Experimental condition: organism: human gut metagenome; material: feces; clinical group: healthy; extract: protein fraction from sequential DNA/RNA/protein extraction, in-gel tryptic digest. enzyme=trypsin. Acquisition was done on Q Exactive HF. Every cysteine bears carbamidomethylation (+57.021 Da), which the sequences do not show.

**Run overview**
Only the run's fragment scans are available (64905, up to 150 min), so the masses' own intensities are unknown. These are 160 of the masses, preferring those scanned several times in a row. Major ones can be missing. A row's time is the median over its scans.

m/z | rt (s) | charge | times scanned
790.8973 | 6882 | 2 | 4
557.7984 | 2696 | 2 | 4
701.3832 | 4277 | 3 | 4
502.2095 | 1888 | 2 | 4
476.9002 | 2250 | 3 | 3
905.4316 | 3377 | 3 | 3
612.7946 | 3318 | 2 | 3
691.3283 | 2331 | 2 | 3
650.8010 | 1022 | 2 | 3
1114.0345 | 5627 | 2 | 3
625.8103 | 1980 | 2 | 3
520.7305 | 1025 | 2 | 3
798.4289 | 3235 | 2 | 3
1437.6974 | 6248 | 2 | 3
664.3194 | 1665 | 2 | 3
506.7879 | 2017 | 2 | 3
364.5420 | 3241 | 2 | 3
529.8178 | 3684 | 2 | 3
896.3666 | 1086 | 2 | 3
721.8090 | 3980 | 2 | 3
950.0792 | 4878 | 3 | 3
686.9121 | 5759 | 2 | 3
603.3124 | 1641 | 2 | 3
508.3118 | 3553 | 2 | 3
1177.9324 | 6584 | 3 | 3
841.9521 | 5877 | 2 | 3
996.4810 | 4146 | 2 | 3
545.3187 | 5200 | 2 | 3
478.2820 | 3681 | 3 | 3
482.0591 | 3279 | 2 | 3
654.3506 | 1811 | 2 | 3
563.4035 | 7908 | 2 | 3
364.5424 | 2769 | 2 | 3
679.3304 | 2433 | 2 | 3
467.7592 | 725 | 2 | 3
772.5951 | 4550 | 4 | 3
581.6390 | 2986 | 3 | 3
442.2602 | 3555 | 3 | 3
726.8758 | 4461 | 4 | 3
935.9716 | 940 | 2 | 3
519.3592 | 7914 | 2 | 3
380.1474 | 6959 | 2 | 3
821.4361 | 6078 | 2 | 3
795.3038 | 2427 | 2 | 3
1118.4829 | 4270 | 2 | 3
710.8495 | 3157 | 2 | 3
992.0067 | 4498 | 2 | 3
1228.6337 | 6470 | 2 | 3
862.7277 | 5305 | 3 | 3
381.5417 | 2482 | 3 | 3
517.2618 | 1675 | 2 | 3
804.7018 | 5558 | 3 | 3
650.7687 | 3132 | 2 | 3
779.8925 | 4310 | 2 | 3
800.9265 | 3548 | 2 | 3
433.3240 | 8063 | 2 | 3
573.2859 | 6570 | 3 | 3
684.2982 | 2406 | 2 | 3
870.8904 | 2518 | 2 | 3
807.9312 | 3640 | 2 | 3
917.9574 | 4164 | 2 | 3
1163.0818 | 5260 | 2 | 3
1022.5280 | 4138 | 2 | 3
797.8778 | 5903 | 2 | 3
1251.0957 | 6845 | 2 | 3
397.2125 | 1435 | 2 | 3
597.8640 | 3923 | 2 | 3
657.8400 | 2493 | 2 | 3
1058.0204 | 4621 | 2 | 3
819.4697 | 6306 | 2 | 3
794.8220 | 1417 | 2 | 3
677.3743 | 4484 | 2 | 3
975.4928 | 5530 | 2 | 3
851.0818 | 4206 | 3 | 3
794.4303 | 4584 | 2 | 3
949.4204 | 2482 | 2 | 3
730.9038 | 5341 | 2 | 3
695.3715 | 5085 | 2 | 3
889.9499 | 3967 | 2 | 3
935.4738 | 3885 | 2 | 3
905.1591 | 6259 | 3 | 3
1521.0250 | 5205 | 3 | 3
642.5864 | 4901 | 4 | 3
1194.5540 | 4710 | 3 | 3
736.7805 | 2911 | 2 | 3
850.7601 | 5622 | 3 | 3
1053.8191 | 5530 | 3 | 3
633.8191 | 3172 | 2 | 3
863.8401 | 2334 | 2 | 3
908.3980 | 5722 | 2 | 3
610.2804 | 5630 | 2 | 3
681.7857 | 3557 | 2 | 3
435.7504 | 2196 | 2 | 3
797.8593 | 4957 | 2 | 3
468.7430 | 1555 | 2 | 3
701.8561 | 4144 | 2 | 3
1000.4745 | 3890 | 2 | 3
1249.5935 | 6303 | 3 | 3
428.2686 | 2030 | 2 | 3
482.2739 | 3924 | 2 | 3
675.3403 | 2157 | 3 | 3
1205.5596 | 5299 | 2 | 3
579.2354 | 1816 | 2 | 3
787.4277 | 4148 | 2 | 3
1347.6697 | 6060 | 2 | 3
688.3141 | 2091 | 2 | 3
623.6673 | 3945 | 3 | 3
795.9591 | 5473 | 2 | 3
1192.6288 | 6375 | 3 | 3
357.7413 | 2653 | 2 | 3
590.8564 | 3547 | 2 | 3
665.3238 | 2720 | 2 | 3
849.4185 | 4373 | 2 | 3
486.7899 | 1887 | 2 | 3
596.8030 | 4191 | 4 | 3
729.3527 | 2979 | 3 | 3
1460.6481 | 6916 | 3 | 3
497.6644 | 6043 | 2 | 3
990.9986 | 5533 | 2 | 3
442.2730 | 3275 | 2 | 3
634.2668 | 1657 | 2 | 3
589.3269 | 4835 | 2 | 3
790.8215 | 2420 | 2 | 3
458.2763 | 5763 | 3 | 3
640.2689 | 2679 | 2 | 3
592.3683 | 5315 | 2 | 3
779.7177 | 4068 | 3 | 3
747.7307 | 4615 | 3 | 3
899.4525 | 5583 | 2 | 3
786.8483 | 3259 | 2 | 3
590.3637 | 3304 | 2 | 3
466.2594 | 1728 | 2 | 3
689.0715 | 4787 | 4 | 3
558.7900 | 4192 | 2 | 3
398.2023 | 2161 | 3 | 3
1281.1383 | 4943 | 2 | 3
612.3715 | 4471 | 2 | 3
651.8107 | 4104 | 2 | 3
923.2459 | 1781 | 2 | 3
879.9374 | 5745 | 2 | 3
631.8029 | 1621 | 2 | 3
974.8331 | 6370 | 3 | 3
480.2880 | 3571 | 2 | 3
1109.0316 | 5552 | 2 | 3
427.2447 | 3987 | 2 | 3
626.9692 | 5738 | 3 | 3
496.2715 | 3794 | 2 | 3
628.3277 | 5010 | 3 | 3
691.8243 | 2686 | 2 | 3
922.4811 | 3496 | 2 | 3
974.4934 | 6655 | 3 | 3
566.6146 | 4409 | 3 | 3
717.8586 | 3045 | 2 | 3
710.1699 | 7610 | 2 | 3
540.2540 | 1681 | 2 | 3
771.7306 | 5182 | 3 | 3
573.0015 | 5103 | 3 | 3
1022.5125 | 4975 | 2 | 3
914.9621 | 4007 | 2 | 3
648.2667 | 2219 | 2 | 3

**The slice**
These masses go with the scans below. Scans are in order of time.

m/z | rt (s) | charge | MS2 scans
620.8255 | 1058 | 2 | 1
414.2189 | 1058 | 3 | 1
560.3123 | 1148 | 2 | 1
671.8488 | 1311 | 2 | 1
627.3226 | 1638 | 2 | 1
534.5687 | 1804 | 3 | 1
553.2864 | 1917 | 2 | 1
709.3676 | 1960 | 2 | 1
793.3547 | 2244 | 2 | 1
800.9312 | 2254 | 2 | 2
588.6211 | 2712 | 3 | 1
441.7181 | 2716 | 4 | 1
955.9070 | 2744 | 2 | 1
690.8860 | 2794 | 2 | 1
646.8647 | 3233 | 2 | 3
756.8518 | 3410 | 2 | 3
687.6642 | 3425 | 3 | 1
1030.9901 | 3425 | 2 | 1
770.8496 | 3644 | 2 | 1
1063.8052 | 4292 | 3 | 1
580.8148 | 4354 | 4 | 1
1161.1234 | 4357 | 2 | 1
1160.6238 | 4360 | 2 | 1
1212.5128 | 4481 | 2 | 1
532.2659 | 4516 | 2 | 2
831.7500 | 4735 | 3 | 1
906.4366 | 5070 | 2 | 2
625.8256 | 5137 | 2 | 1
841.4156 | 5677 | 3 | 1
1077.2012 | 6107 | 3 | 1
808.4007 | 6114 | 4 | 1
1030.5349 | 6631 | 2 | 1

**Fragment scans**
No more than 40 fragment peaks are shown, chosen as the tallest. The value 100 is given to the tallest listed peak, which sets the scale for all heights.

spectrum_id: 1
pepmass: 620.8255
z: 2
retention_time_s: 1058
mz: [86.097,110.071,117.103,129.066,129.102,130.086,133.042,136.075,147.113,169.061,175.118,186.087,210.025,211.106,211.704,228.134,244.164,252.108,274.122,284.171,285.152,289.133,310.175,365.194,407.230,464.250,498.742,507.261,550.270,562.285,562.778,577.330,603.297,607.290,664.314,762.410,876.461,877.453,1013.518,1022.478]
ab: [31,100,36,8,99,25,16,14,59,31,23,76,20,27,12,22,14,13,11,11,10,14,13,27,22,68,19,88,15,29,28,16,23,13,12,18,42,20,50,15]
Candidate sequences: {"VQHNNAIGPYK": "almost certain"}
Annotated peaks:
mz,ion
86.097,imm L/I
110.071,imm H
129.102,y1-H2O
130.086,y1-NH3
136.075,imm Y
147.113,y1
186.087,int(NA)
211.106,b2-NH3
228.134,b2
252.108,int(HN)
310.175,y2
365.194,b3
407.230,y3
464.250,y4
498.742,y9-NH3²⁺
507.261,y9²⁺
562.778,y10-NH3²⁺
577.330,y5
664.314,b6
762.410,y7
876.461,y8
1013.518,y9

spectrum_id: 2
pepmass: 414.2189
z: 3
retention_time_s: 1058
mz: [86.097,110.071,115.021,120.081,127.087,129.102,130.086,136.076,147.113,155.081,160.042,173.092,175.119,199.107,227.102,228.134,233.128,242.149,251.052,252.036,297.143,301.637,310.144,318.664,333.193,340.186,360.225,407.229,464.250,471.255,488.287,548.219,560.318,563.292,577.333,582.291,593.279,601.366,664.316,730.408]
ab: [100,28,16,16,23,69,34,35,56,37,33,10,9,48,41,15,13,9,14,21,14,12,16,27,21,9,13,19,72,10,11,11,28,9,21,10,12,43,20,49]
Same neutral mass as scan 1, at another charge and at about the same time. The peaks in common include that scan's b2, b6, y1, y3, y4 and y5.
Candidate sequences: {"VQHNNAIGPYK": "almost certain"}
Annotated peaks:
mz,ion
86.097,imm L/I
110.071,imm H
127.087,int(GP-CO)
129.102,y1-H2O
130.086,y1-NH3
136.076,imm Y
147.113,y1
155.081,int(GP)
228.134,b2
242.149,int(AIG)
297.143,b5²⁺
407.229,y3
464.250,y4
577.333,y5
593.279,b5
664.316,b6

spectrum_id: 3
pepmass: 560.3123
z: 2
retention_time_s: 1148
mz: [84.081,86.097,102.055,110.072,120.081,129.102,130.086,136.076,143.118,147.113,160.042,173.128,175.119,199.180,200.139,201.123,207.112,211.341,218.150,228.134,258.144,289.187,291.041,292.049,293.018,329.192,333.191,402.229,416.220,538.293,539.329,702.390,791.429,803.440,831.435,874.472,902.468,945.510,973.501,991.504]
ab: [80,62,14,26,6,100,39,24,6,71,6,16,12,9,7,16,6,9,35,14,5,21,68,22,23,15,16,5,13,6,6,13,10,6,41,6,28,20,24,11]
Candidate sequences: {"TARPLYEAAK": "almost certain"}
Annotated peaks:
mz,ion
84.081,imm K-NH3
86.097,imm L/I
102.055,imm E
129.102,y1-H2O
130.086,y1-NH3
136.076,imm Y
147.113,y1
200.139,y2-H2O
201.123,y2-NH3
218.150,y2
289.187,y3
329.192,b3
416.220,b7²⁺
539.329,b5
702.390,b6
791.429,y7
803.440,a7
831.435,b7
874.472,a8
902.468,b8
945.510,a9
973.501,b9

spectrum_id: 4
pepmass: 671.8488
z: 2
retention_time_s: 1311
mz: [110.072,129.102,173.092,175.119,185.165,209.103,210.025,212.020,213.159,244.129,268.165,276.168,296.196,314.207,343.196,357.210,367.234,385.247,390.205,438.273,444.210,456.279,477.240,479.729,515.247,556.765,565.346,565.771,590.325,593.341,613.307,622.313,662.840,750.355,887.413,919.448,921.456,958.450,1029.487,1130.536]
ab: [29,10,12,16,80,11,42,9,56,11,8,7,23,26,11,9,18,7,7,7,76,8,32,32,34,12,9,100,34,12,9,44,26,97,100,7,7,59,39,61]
Candidate sequences: {"VLTAAHCISNTR": "almost certain"}
Annotated peaks:
mz,ion
110.072,imm H
173.092,int(TA)
175.119,y1
185.165,a2
209.103,int(AH)
213.159,b2
244.129,int(TAA)
276.168,y2
296.196,b3-H2O
314.207,b3
357.210,int(LTAA)
367.234,b4-H2O
385.247,b4
390.205,y3
438.273,b5-H2O
444.210,y7²⁺
456.279,b5
477.240,y4
479.729,y8²⁺
515.247,y9²⁺
556.765,y10-H2O²⁺
565.346,a6
565.771,y10²⁺
590.325,y5
593.341,b6
613.307,y11-H2O²⁺
622.313,y11²⁺
662.840,parent-H2O²⁺
750.355,y6
887.413,y7
958.450,y8
1029.487,y9
1130.536,y10

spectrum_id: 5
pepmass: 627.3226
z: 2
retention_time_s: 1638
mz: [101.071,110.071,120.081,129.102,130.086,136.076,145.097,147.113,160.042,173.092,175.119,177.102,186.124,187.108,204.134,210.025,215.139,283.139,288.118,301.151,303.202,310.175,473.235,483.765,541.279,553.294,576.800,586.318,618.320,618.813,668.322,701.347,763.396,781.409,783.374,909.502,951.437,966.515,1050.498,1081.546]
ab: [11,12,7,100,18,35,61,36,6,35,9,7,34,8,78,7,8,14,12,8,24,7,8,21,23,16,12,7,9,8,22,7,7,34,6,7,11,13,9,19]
Candidate sequences: {"TADGKLDSYVGK": "almost certain"}
Annotated peaks:
mz,ion
129.102,y1-H2O
130.086,y1-NH3
136.076,imm Y
145.097,a2
147.113,y1
173.092,b2
186.124,y2-H2O
187.108,y2-NH3
204.134,y2
288.118,b3
301.151,int(DGK)
303.202,y3
473.235,b5
483.765,y9²⁺
541.279,y10²⁺
553.294,y5
576.800,y11²⁺
586.318,b6
618.320,parent-H2O²⁺
618.813,parent-NH3²⁺
668.322,y6
701.347,b7
763.396,y7-H2O
781.409,y7
909.502,y8
951.437,b9
966.515,y9
1050.498,b10
1081.546,y10

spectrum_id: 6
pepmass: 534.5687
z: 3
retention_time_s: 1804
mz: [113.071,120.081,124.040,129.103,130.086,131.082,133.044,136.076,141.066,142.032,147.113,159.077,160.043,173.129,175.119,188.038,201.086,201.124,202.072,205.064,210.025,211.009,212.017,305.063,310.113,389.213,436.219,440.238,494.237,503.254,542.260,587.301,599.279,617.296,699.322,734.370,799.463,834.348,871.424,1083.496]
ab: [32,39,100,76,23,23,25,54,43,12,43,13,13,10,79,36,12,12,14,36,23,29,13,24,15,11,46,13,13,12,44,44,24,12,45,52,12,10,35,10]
Candidate sequences: {"GM(ox)AENPDHFFQHR": "almost certain"}
Annotated peaks:
mz,ion
120.081,imm F
141.066,b2-CH4SO
175.119,y1
205.064,b2
436.219,y6²⁺
440.238,y3
542.260,y8²⁺
587.301,y4
599.279,y9²⁺
699.322,y11²⁺
734.370,y5
871.424,y6
1083.496,y8

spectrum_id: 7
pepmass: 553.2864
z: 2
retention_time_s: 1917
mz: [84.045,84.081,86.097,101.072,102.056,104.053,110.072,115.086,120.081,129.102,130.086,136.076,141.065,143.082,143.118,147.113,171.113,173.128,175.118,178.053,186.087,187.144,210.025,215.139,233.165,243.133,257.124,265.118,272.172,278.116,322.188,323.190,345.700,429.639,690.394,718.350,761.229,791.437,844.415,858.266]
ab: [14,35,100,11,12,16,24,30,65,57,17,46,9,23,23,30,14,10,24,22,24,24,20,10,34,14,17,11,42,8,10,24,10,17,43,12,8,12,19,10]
Candidate sequences: {"AAGDTPYVVGR": "highly likely"}
Annotated peaks:
mz,ion
115.086,a2
136.076,imm Y
143.082,b2
175.118,y1
345.700,y6²⁺
690.394,y6
791.437,y7

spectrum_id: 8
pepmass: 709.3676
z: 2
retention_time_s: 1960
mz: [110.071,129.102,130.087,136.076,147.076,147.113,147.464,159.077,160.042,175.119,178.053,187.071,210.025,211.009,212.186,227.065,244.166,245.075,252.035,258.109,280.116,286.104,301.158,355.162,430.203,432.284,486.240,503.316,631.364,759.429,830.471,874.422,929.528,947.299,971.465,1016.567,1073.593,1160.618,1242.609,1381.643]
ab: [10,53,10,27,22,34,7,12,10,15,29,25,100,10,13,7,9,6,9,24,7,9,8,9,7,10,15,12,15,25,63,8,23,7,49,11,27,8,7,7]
Candidate sequences: {"ADASGSVAQQATAIK": "almost certain"}
Annotated peaks:
mz,ion
129.102,y1-H2O
130.087,y1-NH3
147.113,y1
159.077,a2
187.071,b2
258.109,b3
432.284,y4
503.316,y5
759.429,y7
830.471,y8
929.528,y9
1016.567,y10
1073.593,y11
1160.618,y12

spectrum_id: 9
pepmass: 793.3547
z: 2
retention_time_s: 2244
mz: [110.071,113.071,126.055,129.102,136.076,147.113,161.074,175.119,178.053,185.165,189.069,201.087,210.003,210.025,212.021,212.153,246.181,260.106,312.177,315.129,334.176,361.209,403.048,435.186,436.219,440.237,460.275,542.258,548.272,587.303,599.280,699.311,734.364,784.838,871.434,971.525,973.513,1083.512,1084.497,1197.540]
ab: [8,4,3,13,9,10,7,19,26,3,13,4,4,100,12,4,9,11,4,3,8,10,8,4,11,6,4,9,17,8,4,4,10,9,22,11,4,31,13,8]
Relative to scan 6, the neutral mass is about 15.99 Da lighter. Shared peaks include scan 6's y1, y3, y4, y6, y6²⁺, y8, y8²⁺ and y9²⁺. Shifted by that mass: scan 6's b2 to 189.069.
Candidate sequences: {"GMAENPDHFFQHR": "almost certain"}
Annotated peaks:
mz,ion
110.071,imm H
161.074,a2
175.119,y1
189.069,b2
260.106,b3
312.177,y2
315.129,int(AEN)
436.219,y6²⁺
440.237,y3
542.258,y8²⁺
587.303,y4
599.280,y9²⁺
784.838,parent-NH3²⁺
871.434,y6
1083.512,y8

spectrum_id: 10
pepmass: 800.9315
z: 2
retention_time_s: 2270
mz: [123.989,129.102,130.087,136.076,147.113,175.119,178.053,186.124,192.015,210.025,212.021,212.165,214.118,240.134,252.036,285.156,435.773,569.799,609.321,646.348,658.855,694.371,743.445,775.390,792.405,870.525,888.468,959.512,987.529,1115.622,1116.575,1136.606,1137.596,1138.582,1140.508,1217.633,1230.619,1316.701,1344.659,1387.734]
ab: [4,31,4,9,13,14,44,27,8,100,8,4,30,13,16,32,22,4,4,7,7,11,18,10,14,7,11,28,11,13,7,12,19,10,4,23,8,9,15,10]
Candidate sequences: {"NVAVTEGDKVEAQIK": "highly likely"}
Annotated peaks:
mz,ion
129.102,y1-H2O
130.087,y1-NH3
147.113,y1
186.124,a2
214.118,b2
285.156,b3
609.321,y11²⁺
658.855,y12²⁺
694.371,y13²⁺
792.405,parent-NH3²⁺
987.529,y9
1116.575,y10
1217.633,y11
1316.701,y12
1387.734,y13

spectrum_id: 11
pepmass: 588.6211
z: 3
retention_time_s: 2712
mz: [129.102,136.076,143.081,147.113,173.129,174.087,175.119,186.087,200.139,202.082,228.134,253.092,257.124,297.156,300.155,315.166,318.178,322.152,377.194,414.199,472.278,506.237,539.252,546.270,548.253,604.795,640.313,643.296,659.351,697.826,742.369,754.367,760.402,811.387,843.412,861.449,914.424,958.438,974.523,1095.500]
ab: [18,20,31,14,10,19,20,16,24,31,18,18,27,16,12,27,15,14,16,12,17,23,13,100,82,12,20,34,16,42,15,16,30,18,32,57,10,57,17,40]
Candidate sequences: {"AANLDAIHDTVHEMAR": "almost certain"}
Annotated peaks:
mz,ion
143.081,b2
175.119,y1
186.087,int(AN)
200.139,int(NL-CO)
228.134,int(NL)
253.092,int(HD)
257.124,b3
300.155,int(LDA)
322.152,y5²⁺
377.194,y3
414.199,int(ANLD)
506.237,y4
548.253,y9²⁺
604.795,y10²⁺
640.313,y11²⁺
643.296,y5
697.826,y12²⁺
742.369,y6
754.367,y13²⁺
811.387,y14²⁺
843.412,y7
958.438,y8
1095.500,y9
Looks chimeric with: NSLTTLPMGGGK (2+), giving y1 147.113, b2 202.082, b3 315.166, y4 318.178, y6 546.270, y7 659.351, y8 760.402, y9 861.449

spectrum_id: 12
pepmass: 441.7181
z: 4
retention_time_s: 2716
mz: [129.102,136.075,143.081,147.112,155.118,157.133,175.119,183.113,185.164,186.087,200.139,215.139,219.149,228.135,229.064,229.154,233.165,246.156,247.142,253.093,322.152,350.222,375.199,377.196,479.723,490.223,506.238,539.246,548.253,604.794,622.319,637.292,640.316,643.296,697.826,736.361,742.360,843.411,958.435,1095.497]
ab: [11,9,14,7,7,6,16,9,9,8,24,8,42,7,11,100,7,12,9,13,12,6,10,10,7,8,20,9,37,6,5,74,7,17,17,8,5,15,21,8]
Same neutral mass as scan 11, at another charge and at about the same time. Shared peaks include that scan's y6, y7, y8, y9, y9²⁺, y10²⁺, y11²⁺ and y12²⁺.
Candidate sequences: {"AANLDAIHDTVHEMAR": "almost certain"}
Annotated peaks:
mz,ion
143.081,b2
175.119,y1
246.156,y2
322.152,y5²⁺
377.196,y3
479.723,y8²⁺
506.238,y4
539.246,b6-NH3
548.253,y9²⁺
604.794,y10²⁺
640.316,y11²⁺
643.296,y5
697.826,y12²⁺
742.360,y6
843.411,y7
958.435,y8
1095.497,y9

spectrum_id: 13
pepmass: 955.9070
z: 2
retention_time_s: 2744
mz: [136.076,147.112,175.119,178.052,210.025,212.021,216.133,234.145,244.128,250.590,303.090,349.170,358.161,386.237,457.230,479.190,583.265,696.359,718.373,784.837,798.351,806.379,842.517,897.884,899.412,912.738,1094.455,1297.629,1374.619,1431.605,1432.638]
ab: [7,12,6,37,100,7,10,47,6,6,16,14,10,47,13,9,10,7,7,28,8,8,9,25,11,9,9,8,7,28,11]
Candidate sequences: {"DPEHGGMTWTSQYADSK as its M+1 isotope": "almost certain"}
Annotated peaks:
mz,ion
136.076,imm Y
147.112,y1
216.133,y2-H2O
234.145,y2
349.170,y3
479.190,b4
583.265,y5
784.837,y14²⁺
798.351,y7
897.884,y16²⁺
899.412,y8
1094.455,b10-H2O
1374.619,y12
1431.605,y13

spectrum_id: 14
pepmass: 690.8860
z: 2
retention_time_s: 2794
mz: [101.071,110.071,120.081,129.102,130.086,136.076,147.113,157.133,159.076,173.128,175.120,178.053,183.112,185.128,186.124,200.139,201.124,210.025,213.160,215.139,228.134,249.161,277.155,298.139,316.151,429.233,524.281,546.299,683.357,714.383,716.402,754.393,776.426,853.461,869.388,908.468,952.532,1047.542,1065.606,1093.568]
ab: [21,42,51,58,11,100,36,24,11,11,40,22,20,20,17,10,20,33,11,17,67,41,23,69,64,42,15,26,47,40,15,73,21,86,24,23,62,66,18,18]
Candidate sequences: {"DSLLVVAHGNSLR": "almost certain"}
Annotated peaks:
mz,ion
110.071,imm H
173.128,int(SL-CO)
175.120,y1
183.112,int(SL-H2O)
201.124,int(SL)
213.160,int(LV)
298.139,b3-H2O
316.151,b3
429.233,b4
546.299,y5
683.357,y6
754.393,y7
853.461,y8
952.532,y9
1065.606,y10
1093.568,b11

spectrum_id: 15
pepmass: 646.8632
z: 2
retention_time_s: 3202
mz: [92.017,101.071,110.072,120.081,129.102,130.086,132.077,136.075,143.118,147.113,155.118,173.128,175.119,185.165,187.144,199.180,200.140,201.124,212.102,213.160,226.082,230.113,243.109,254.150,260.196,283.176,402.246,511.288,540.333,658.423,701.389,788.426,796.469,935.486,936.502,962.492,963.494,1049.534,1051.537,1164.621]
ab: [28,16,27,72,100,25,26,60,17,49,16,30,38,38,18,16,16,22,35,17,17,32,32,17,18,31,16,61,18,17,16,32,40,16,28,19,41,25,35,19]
Candidate sequences: {"KLDYDVIITGR": "almost certain"}
Annotated peaks:
mz,ion
136.075,imm Y
175.119,y1
658.423,y6
936.502,y8
1051.537,y9
1164.621,y10

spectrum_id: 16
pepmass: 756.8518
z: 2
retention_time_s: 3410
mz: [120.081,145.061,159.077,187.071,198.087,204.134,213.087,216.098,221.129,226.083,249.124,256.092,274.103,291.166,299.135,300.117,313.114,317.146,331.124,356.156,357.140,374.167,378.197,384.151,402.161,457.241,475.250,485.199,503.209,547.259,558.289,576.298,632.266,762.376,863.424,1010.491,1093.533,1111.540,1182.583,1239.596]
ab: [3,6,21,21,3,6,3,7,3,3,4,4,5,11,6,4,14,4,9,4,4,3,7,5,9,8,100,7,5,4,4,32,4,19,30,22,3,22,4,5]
Candidate sequences: {"DASGATFTWTPSSGK": "almost certain"}
Annotated peaks:
mz,ion
120.081,imm F
145.061,int(SG)
159.077,a2
187.071,b2
198.087,int(ASG-H2O)
204.134,y2
216.098,int(ASG)
221.129,int(TF-CO)
249.124,int(TF)
256.092,b3-H2O
274.103,b3
291.166,y3
313.114,b4-H2O
317.146,int(SGAT)
331.124,b4
374.167,a5
378.197,y4
384.151,b5-H2O
402.161,b5
457.241,y5-H2O
475.250,y5
485.199,b6-H2O
503.209,b6
558.289,y6-H2O
576.298,y6
632.266,b7-H2O
762.376,y7
863.424,y8
1010.491,y9
1093.533,y10-H2O
1111.540,y10
1182.583,y11
1239.596,y12

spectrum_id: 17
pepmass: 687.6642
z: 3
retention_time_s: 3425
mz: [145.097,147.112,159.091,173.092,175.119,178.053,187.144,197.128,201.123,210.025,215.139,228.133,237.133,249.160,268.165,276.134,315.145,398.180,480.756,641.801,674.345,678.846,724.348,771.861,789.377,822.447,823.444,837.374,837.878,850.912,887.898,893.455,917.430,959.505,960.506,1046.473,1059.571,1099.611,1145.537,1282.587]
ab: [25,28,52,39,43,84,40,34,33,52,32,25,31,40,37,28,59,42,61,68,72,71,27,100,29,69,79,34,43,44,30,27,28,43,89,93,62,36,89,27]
Candidate sequences: {"ATITMPYHVEQDGLEEAR as its M+1 isotope": "almost certain"}
Annotated peaks:
mz,ion
145.097,a2
173.092,b2
175.119,y1
268.165,b3-H2O
398.180,int(PYH)
641.801,y11²⁺
674.345,y6
771.861,y13²⁺
789.377,y7
837.374,y14²⁺
837.878,y14²⁺ 13C
887.898,y15²⁺
917.430,y8
1046.473,y9
1145.537,y10
1282.587,y11

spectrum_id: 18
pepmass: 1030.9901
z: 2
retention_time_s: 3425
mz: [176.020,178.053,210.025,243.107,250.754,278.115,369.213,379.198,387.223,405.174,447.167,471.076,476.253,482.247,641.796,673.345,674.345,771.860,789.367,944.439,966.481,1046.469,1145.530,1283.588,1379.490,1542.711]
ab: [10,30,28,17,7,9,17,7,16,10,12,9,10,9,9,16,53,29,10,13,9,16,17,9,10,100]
Candidate sequences: {"ATITMPYHVEQDGLEEAR as its M+1 isotope": "highly likely"}
Annotated peaks:
mz,ion
369.213,b4-H2O
387.223,b4
641.796,y11²⁺
674.345,y6
771.860,y13²⁺
789.367,y7
944.439,y16²⁺
1046.469,y9
1145.530,y10
1542.711,y13

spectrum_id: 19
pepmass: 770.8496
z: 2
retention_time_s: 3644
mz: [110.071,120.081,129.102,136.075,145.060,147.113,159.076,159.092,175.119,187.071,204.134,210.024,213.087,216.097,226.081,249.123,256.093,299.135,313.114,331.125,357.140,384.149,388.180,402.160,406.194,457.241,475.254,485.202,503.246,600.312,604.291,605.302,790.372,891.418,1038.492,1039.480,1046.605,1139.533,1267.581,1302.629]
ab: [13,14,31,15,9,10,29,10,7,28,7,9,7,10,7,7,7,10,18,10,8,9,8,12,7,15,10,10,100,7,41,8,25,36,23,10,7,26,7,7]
Candidate sequences: {"DASGATFTWTPS(fo)SGK": "about even", "DASGATFTWTPSS(fo)GK": "about even"}
These differ only in where the modification sits.
Annotated peaks, taking the likeliest candidate:
mz,ion
120.081,imm F
129.102,y1-H2O
145.060,int(SG)
147.113,y1
159.076,a2
159.092,imm W
187.071,b2
204.134,y2
213.087,int(PS(fo))
216.097,int(ASG)
249.123,int(TF)
256.093,b3-H2O
313.114,b4-H2O
331.125,b4
357.140,int(PS(fo)SG)
384.149,b5-H2O
388.180,y4-H2O
402.160,b5
406.194,y4
485.202,b6-H2O
503.246,y5
604.291,y6
790.372,y7
891.418,y8
1038.492,y9
1139.533,y10
1267.581,y12

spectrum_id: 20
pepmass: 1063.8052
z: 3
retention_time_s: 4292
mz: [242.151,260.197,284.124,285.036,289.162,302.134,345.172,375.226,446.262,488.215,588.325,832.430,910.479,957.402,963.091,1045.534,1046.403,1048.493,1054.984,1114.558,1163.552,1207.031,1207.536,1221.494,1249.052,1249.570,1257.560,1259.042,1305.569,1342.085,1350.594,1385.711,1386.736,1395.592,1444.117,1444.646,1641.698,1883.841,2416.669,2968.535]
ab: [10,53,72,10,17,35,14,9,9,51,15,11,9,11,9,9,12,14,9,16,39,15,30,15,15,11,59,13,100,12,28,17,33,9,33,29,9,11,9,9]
Candidate sequences: {"DSVWWTSEEYKNDNKPCSEEAWADLK as its M+2 isotope": "highly likely"}
Annotated peaks:
mz,ion
260.197,y2
284.124,b3-H2O
302.134,b3
375.226,y3
446.262,y4
488.215,b4
832.430,y7
1048.493,y9
1207.031,y20²⁺
1207.536,y20²⁺ 13C
1249.052,y21-NH3²⁺
1257.560,y21²⁺
1305.569,y11
1342.085,y22-NH3²⁺
1350.594,y22²⁺

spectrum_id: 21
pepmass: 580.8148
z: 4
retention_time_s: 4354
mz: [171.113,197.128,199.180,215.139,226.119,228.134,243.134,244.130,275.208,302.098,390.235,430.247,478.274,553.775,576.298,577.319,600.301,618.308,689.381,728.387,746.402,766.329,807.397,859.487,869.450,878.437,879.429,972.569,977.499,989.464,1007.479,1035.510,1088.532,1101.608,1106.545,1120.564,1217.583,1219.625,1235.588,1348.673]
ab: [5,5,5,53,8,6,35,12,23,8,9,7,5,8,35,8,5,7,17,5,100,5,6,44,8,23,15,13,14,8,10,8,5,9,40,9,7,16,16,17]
Candidate sequences: {"IEAGVIHVGDEVEILGLGEDKK": "almost certain"}
Annotated peaks:
mz,ion
171.113,int(LG)
215.139,a2
228.134,int(AGV)
243.134,b2
244.130,int(DK)
275.208,y2
302.098,int(GDE)
390.235,y3
430.247,y8²⁺
478.274,y9-NH3²⁺
576.298,y5
689.381,y6
728.387,y7-H2O
746.402,y7
859.487,y8
869.450,y16²⁺
972.569,y9
1101.608,y10
1120.564,b11
1219.625,b12
1348.673,b13

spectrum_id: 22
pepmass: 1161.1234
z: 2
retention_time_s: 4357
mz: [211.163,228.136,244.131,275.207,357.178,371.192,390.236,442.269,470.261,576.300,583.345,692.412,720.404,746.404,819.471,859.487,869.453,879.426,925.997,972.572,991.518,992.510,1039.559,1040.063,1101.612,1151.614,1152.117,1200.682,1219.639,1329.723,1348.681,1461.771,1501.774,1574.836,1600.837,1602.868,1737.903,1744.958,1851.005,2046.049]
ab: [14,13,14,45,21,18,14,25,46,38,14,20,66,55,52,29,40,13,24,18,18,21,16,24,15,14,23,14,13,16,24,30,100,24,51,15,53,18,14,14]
Candidate sequences: {"IEAGVIHVGDEVEILGLGEDKK as its M+1 isotope": "almost certain"}
Annotated peaks:
mz,ion
228.136,int(AGV)
244.131,int(DK)
275.207,y2
357.178,int(EAGV)
371.192,b4
390.236,y3
442.269,a5
470.261,b5
576.300,y5
583.345,b6
692.412,a7
720.404,b7
746.404,y7
819.471,b8
859.487,y8
869.453,y16²⁺
925.997,y17²⁺
972.572,y9
991.518,b10
1039.559,y20²⁺
1040.063,y20²⁺ 13C
1101.612,y10
1151.614,parent-H2O²⁺
1152.117,parent-NH3²⁺
1200.682,y11
1219.639,b12
1329.723,y12
1348.681,b13
1461.771,b14
1501.774,y14
1574.836,b15
1600.837,y15
1737.903,y16
1744.958,b17
1851.005,y17
2046.049,b20

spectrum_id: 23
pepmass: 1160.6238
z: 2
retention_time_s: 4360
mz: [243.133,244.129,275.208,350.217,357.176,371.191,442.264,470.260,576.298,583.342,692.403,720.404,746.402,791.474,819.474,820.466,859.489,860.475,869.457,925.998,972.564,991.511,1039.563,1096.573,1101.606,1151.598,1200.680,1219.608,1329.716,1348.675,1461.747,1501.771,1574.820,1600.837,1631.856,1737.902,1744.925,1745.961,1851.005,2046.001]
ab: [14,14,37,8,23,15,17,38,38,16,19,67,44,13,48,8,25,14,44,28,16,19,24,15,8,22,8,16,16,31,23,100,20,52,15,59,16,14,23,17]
The same neutral mass as scan 21, in a different charge state and at about the same time. The peaks in common include that scan's b13, y2, y5, y7, y8, y9, y10 and y16²⁺.
Candidate sequences: {"IEAGVIHVGDEVEILGLGEDKK": "almost certain"}
Annotated peaks:
mz,ion
243.133,b2
244.129,int(DK)
275.208,y2
350.217,int(VIH)
357.176,int(EAGV)
371.191,b4
442.264,a5
470.260,b5
576.298,y5
583.342,b6
692.403,a7
720.404,b7
746.402,y7
791.474,a8
819.474,b8
859.489,y8
869.457,y16²⁺
925.998,y17²⁺
972.564,y9
991.511,b10
1039.563,y20²⁺
1101.606,y10
1151.598,parent-H2O²⁺
1200.680,y11
1219.608,b12
1329.716,y12
1348.675,b13
1461.747,b14
1501.771,y14
1574.820,b15
1600.837,y15
1631.856,b16
1737.902,y16
1744.925,b17
1851.005,y17
2046.001,b20

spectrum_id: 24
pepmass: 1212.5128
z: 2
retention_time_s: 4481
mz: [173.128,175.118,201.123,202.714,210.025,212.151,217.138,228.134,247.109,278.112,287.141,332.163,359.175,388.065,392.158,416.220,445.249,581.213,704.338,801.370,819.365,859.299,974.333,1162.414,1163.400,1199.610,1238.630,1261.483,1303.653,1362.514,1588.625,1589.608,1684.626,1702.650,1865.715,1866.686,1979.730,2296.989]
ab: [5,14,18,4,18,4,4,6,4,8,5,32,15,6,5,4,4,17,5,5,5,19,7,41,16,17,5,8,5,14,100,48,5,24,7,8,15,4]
Candidate sequences: {"SIMINYNPETVSTDYDMCDR": "almost certain"}
Annotated peaks:
mz,ion
173.128,a2
175.118,y1
201.123,b2
228.134,int(IN)
278.112,int(NY)
332.163,b3
359.175,int(MIN)
392.158,int(NYN)
445.249,b4
581.213,y4
704.338,b6-H2O
819.365,b7-NH3
859.299,y6
974.333,y7
1162.414,y9
1261.483,y10
1362.514,y11
1588.625,y13
1684.626,y14-H2O
1702.650,y14
1865.715,y15

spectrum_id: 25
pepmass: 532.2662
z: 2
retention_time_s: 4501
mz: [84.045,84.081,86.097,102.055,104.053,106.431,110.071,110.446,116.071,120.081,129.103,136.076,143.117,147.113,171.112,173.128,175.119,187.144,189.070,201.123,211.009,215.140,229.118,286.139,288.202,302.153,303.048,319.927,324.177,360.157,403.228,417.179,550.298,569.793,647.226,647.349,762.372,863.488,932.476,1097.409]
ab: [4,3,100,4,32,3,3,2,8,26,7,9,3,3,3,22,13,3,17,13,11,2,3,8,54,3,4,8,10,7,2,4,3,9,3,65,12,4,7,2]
Candidate sequences: {"MGIDPFDIR": "almost certain"}
Annotated peaks:
mz,ion
86.097,imm L/I
104.053,imm M
120.081,imm F
143.117,int(GI-CO)
171.112,int(GI)
175.119,y1
189.070,b2
201.123,int(ID-CO)
229.118,int(ID)
286.139,int(GID)
288.202,y2
302.153,b3
324.177,y5²⁺
360.157,int(DPF)
403.228,y3
417.179,b4
550.298,y4
647.349,y5
762.372,y6
932.476,y8

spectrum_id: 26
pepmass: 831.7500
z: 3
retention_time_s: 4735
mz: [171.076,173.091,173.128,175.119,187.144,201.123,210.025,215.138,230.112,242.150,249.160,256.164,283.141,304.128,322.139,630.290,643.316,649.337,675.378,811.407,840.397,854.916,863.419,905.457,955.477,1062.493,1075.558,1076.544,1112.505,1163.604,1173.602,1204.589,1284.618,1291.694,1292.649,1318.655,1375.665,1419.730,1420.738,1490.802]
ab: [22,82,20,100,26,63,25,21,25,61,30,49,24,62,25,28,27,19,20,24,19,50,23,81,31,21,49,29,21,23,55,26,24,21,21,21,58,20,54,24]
Candidate sequences: {"SSFYVSLGYLGNEGITEGSDLKR as its M+1 isotope": "highly likely"}
Annotated peaks:
mz,ion
175.119,y1
304.128,b3-H2O
322.139,b3
675.378,y6
854.916,y16²⁺
905.457,y8
1075.558,y10
1204.589,y11
1318.655,y12
1375.665,y13

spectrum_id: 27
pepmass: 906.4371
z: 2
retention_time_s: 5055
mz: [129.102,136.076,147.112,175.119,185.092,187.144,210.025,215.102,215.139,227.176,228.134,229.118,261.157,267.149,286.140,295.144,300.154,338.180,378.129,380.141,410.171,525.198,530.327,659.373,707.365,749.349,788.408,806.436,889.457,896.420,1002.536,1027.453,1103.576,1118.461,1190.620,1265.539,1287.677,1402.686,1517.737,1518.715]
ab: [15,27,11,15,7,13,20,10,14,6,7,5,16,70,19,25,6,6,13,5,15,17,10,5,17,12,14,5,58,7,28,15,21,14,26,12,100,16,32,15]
Candidate sequences: {"FFDDPSTITEEEILR": "almost certain"}
Annotated peaks:
mz,ion
175.119,y1
185.092,int(PS)
187.144,int(TI-CO)
215.139,int(TI)
227.176,int(IL)
267.149,a2
286.140,int(PST)
295.144,b2
378.129,int(FDD)
410.171,b3
525.198,b4
530.327,y4
659.373,y5
788.408,y6
889.457,y7
1002.536,y8
1103.576,y9
1190.620,y10
1287.677,y11
1402.686,y12
1517.737,y13

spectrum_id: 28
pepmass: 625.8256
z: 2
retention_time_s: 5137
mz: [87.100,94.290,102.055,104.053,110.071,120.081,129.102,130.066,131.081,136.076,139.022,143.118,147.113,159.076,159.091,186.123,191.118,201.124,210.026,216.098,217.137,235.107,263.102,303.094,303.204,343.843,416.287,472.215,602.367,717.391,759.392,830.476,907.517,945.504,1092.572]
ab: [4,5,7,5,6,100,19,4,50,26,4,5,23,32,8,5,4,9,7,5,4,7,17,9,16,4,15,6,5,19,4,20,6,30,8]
Candidate sequences: {"SAFDIDWIGVK": "almost certain"}
Annotated peaks:
mz,ion
120.081,imm F
129.102,y1-H2O
131.081,a2
147.113,y1
159.076,b2
159.091,imm W
235.107,int(FD-CO)
263.102,int(FD)
303.204,y3
416.287,y4
602.367,y5
717.391,y6
830.476,y7
945.504,y8
1092.572,y9

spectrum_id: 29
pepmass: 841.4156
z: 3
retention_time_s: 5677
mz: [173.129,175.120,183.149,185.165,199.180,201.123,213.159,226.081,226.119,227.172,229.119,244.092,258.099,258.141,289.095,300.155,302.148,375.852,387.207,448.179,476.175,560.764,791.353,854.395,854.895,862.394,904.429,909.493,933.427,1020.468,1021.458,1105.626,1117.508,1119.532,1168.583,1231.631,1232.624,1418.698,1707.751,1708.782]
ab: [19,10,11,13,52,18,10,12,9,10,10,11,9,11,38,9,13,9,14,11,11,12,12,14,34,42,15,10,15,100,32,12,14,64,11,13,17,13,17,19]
Candidate sequences: {"LLCGASLVSSDWLVSAAHCVYGR as its M+1 isotope": "almost certain"}
Annotated peaks:
mz,ion
173.129,int(SL-CO)
175.120,y1
185.165,int(LV-CO)
199.180,a2
201.123,int(SL)
213.159,int(LV)
227.172,b2
289.095,int(CGA)
387.207,b3
476.175,int(SSDW)
791.353,y6
854.395,y15²⁺
854.895,y15²⁺ 13C
862.394,y7
933.427,y8
1020.468,y9
1119.532,y10
1232.624,y11
1418.698,y12

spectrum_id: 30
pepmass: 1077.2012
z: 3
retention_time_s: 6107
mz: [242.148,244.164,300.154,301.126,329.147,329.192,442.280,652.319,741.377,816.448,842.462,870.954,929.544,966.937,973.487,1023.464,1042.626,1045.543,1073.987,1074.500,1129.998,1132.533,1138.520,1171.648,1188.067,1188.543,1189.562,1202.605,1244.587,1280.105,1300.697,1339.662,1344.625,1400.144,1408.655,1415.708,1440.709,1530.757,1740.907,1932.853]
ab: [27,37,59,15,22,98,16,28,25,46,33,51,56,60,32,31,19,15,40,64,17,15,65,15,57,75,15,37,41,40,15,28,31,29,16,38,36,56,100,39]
Candidate sequences: {"EGIIQEALVETIGCSGMTHSAAMASEILPGR as its M+1 isotope": "almost certain"}
Annotated peaks:
mz,ion
242.148,int(IQ)
300.154,b3
329.192,y3
442.280,y4
652.319,b6-H2O
741.377,b7
842.462,y8
966.937,y19²⁺
973.487,y9
1023.464,y20²⁺
1073.987,y21²⁺
1129.998,y22-NH3²⁺
1138.520,y22²⁺
1188.067,y23²⁺
1202.605,y12
1244.587,y24²⁺
1280.105,y25²⁺
1339.662,y13
1344.625,y26²⁺
1400.144,y27-NH3²⁺
1408.655,y27²⁺
1440.709,y14
1932.853,y19

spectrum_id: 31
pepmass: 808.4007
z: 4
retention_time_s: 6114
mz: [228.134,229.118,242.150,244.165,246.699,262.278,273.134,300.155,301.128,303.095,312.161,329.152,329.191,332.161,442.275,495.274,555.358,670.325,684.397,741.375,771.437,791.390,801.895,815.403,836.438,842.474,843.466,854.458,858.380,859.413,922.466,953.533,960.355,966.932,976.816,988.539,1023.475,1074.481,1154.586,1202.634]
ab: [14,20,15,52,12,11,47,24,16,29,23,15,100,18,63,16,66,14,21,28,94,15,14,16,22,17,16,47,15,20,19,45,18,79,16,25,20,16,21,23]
Candidate sequences: {"EGIIQEALVETIGCSGMTHSAAMASEILPGR as its M+2 isotope": "highly likely"}
Annotated peaks:
mz,ion
229.118,int(VE)
242.150,int(IQ)
300.155,b3
312.161,y3-NH3
329.191,y3
442.275,y4
555.358,y5
684.397,y6
741.375,b7
771.437,y7
836.438,b8-H2O
842.474,y8
854.458,b8
953.533,b9
966.932,y19²⁺
1023.475,y20²⁺
1202.634,y12

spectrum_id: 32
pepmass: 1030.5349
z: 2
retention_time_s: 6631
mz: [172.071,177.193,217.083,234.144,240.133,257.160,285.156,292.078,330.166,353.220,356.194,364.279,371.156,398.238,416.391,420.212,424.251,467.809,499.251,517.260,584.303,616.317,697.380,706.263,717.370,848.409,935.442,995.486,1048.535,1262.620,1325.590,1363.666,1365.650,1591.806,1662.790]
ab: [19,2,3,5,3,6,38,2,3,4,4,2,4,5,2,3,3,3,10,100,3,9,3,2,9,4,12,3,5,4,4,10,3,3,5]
Candidate sequences: {"GNLIADITDVLSMTVPGESK": "almost certain"}
Annotated peaks:
mz,ion
172.071,b2
217.083,int(TD)
234.144,y2
257.160,a3
285.156,b3
330.166,int(DIT)
371.156,int(PGES)
398.238,b4
420.212,y4
499.251,y5-H2O
517.260,y5
584.303,b6
697.380,b7
717.370,y7
848.409,y8
935.442,y9
995.486,b10-NH3
1048.535,y10
1262.620,y12
1363.666,y13
1591.806,y15

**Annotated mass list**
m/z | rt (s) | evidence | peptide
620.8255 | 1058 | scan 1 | VQHNNAIGPYK
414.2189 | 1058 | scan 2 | VQHNNAIGPYK
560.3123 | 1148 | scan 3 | TARPLYEAAK
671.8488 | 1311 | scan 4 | VLTAAHCISNTR
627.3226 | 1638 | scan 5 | TADGKLDSYVGK
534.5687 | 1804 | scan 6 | GM(ox)AENPDHFFQHR
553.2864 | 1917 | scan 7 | AAGDTPYVVGR
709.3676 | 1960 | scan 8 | ADASGSVAQQATAIK
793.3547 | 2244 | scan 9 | GMAENPDHFFQHR
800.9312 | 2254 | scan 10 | NVAVTEGDKVEAQIK
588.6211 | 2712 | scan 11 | AANLDAIHDTVHEMAR
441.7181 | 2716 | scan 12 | AANLDAIHDTVHEMAR
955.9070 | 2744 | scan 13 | DPEHGGMTWTSQYADSK as its M+1 isotope
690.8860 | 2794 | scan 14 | DSLLVVAHGNSLR
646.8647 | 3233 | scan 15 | KLDYDVIITGR
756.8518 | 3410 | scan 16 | DASGATFTWTPSSGK
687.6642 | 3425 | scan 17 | ATITMPYHVEQDGLEEAR as its M+1 isotope
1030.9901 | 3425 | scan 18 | ATITMPYHVEQDGLEEAR as its M+1 isotope
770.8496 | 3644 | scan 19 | DASGATFTWTPS(fo)SGK (site uncertain)
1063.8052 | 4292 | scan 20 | DSVWWTSEEYKNDNKPCSEEAWADLK as its M+2 isotope
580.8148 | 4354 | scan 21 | IEAGVIHVGDEVEILGLGEDKK
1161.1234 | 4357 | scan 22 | IEAGVIHVGDEVEILGLGEDKK as its M+1 isotope
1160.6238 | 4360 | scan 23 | IEAGVIHVGDEVEILGLGEDKK
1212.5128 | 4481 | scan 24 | SIMINYNPETVSTDYDMCDR
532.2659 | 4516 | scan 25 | MGIDPFDIR
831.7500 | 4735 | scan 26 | SSFYVSLGYLGNEGITEGSDLKR as its M+1 isotope
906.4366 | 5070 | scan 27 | FFDDPSTITEEEILR
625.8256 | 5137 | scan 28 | SAFDIDWIGVK
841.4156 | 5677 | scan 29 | LLCGASLVSSDWLVSAAHCVYGR as its M+1 isotope
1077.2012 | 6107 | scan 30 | EGIIQEALVETIGCSGMTHSAAMASEILPGR as its M+1 isotope
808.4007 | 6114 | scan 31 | EGIIQEALVETIGCSGMTHSAAMASEILPGR as its M+2 isotope
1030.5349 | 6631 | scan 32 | GNLIADITDVLSMTVPGESK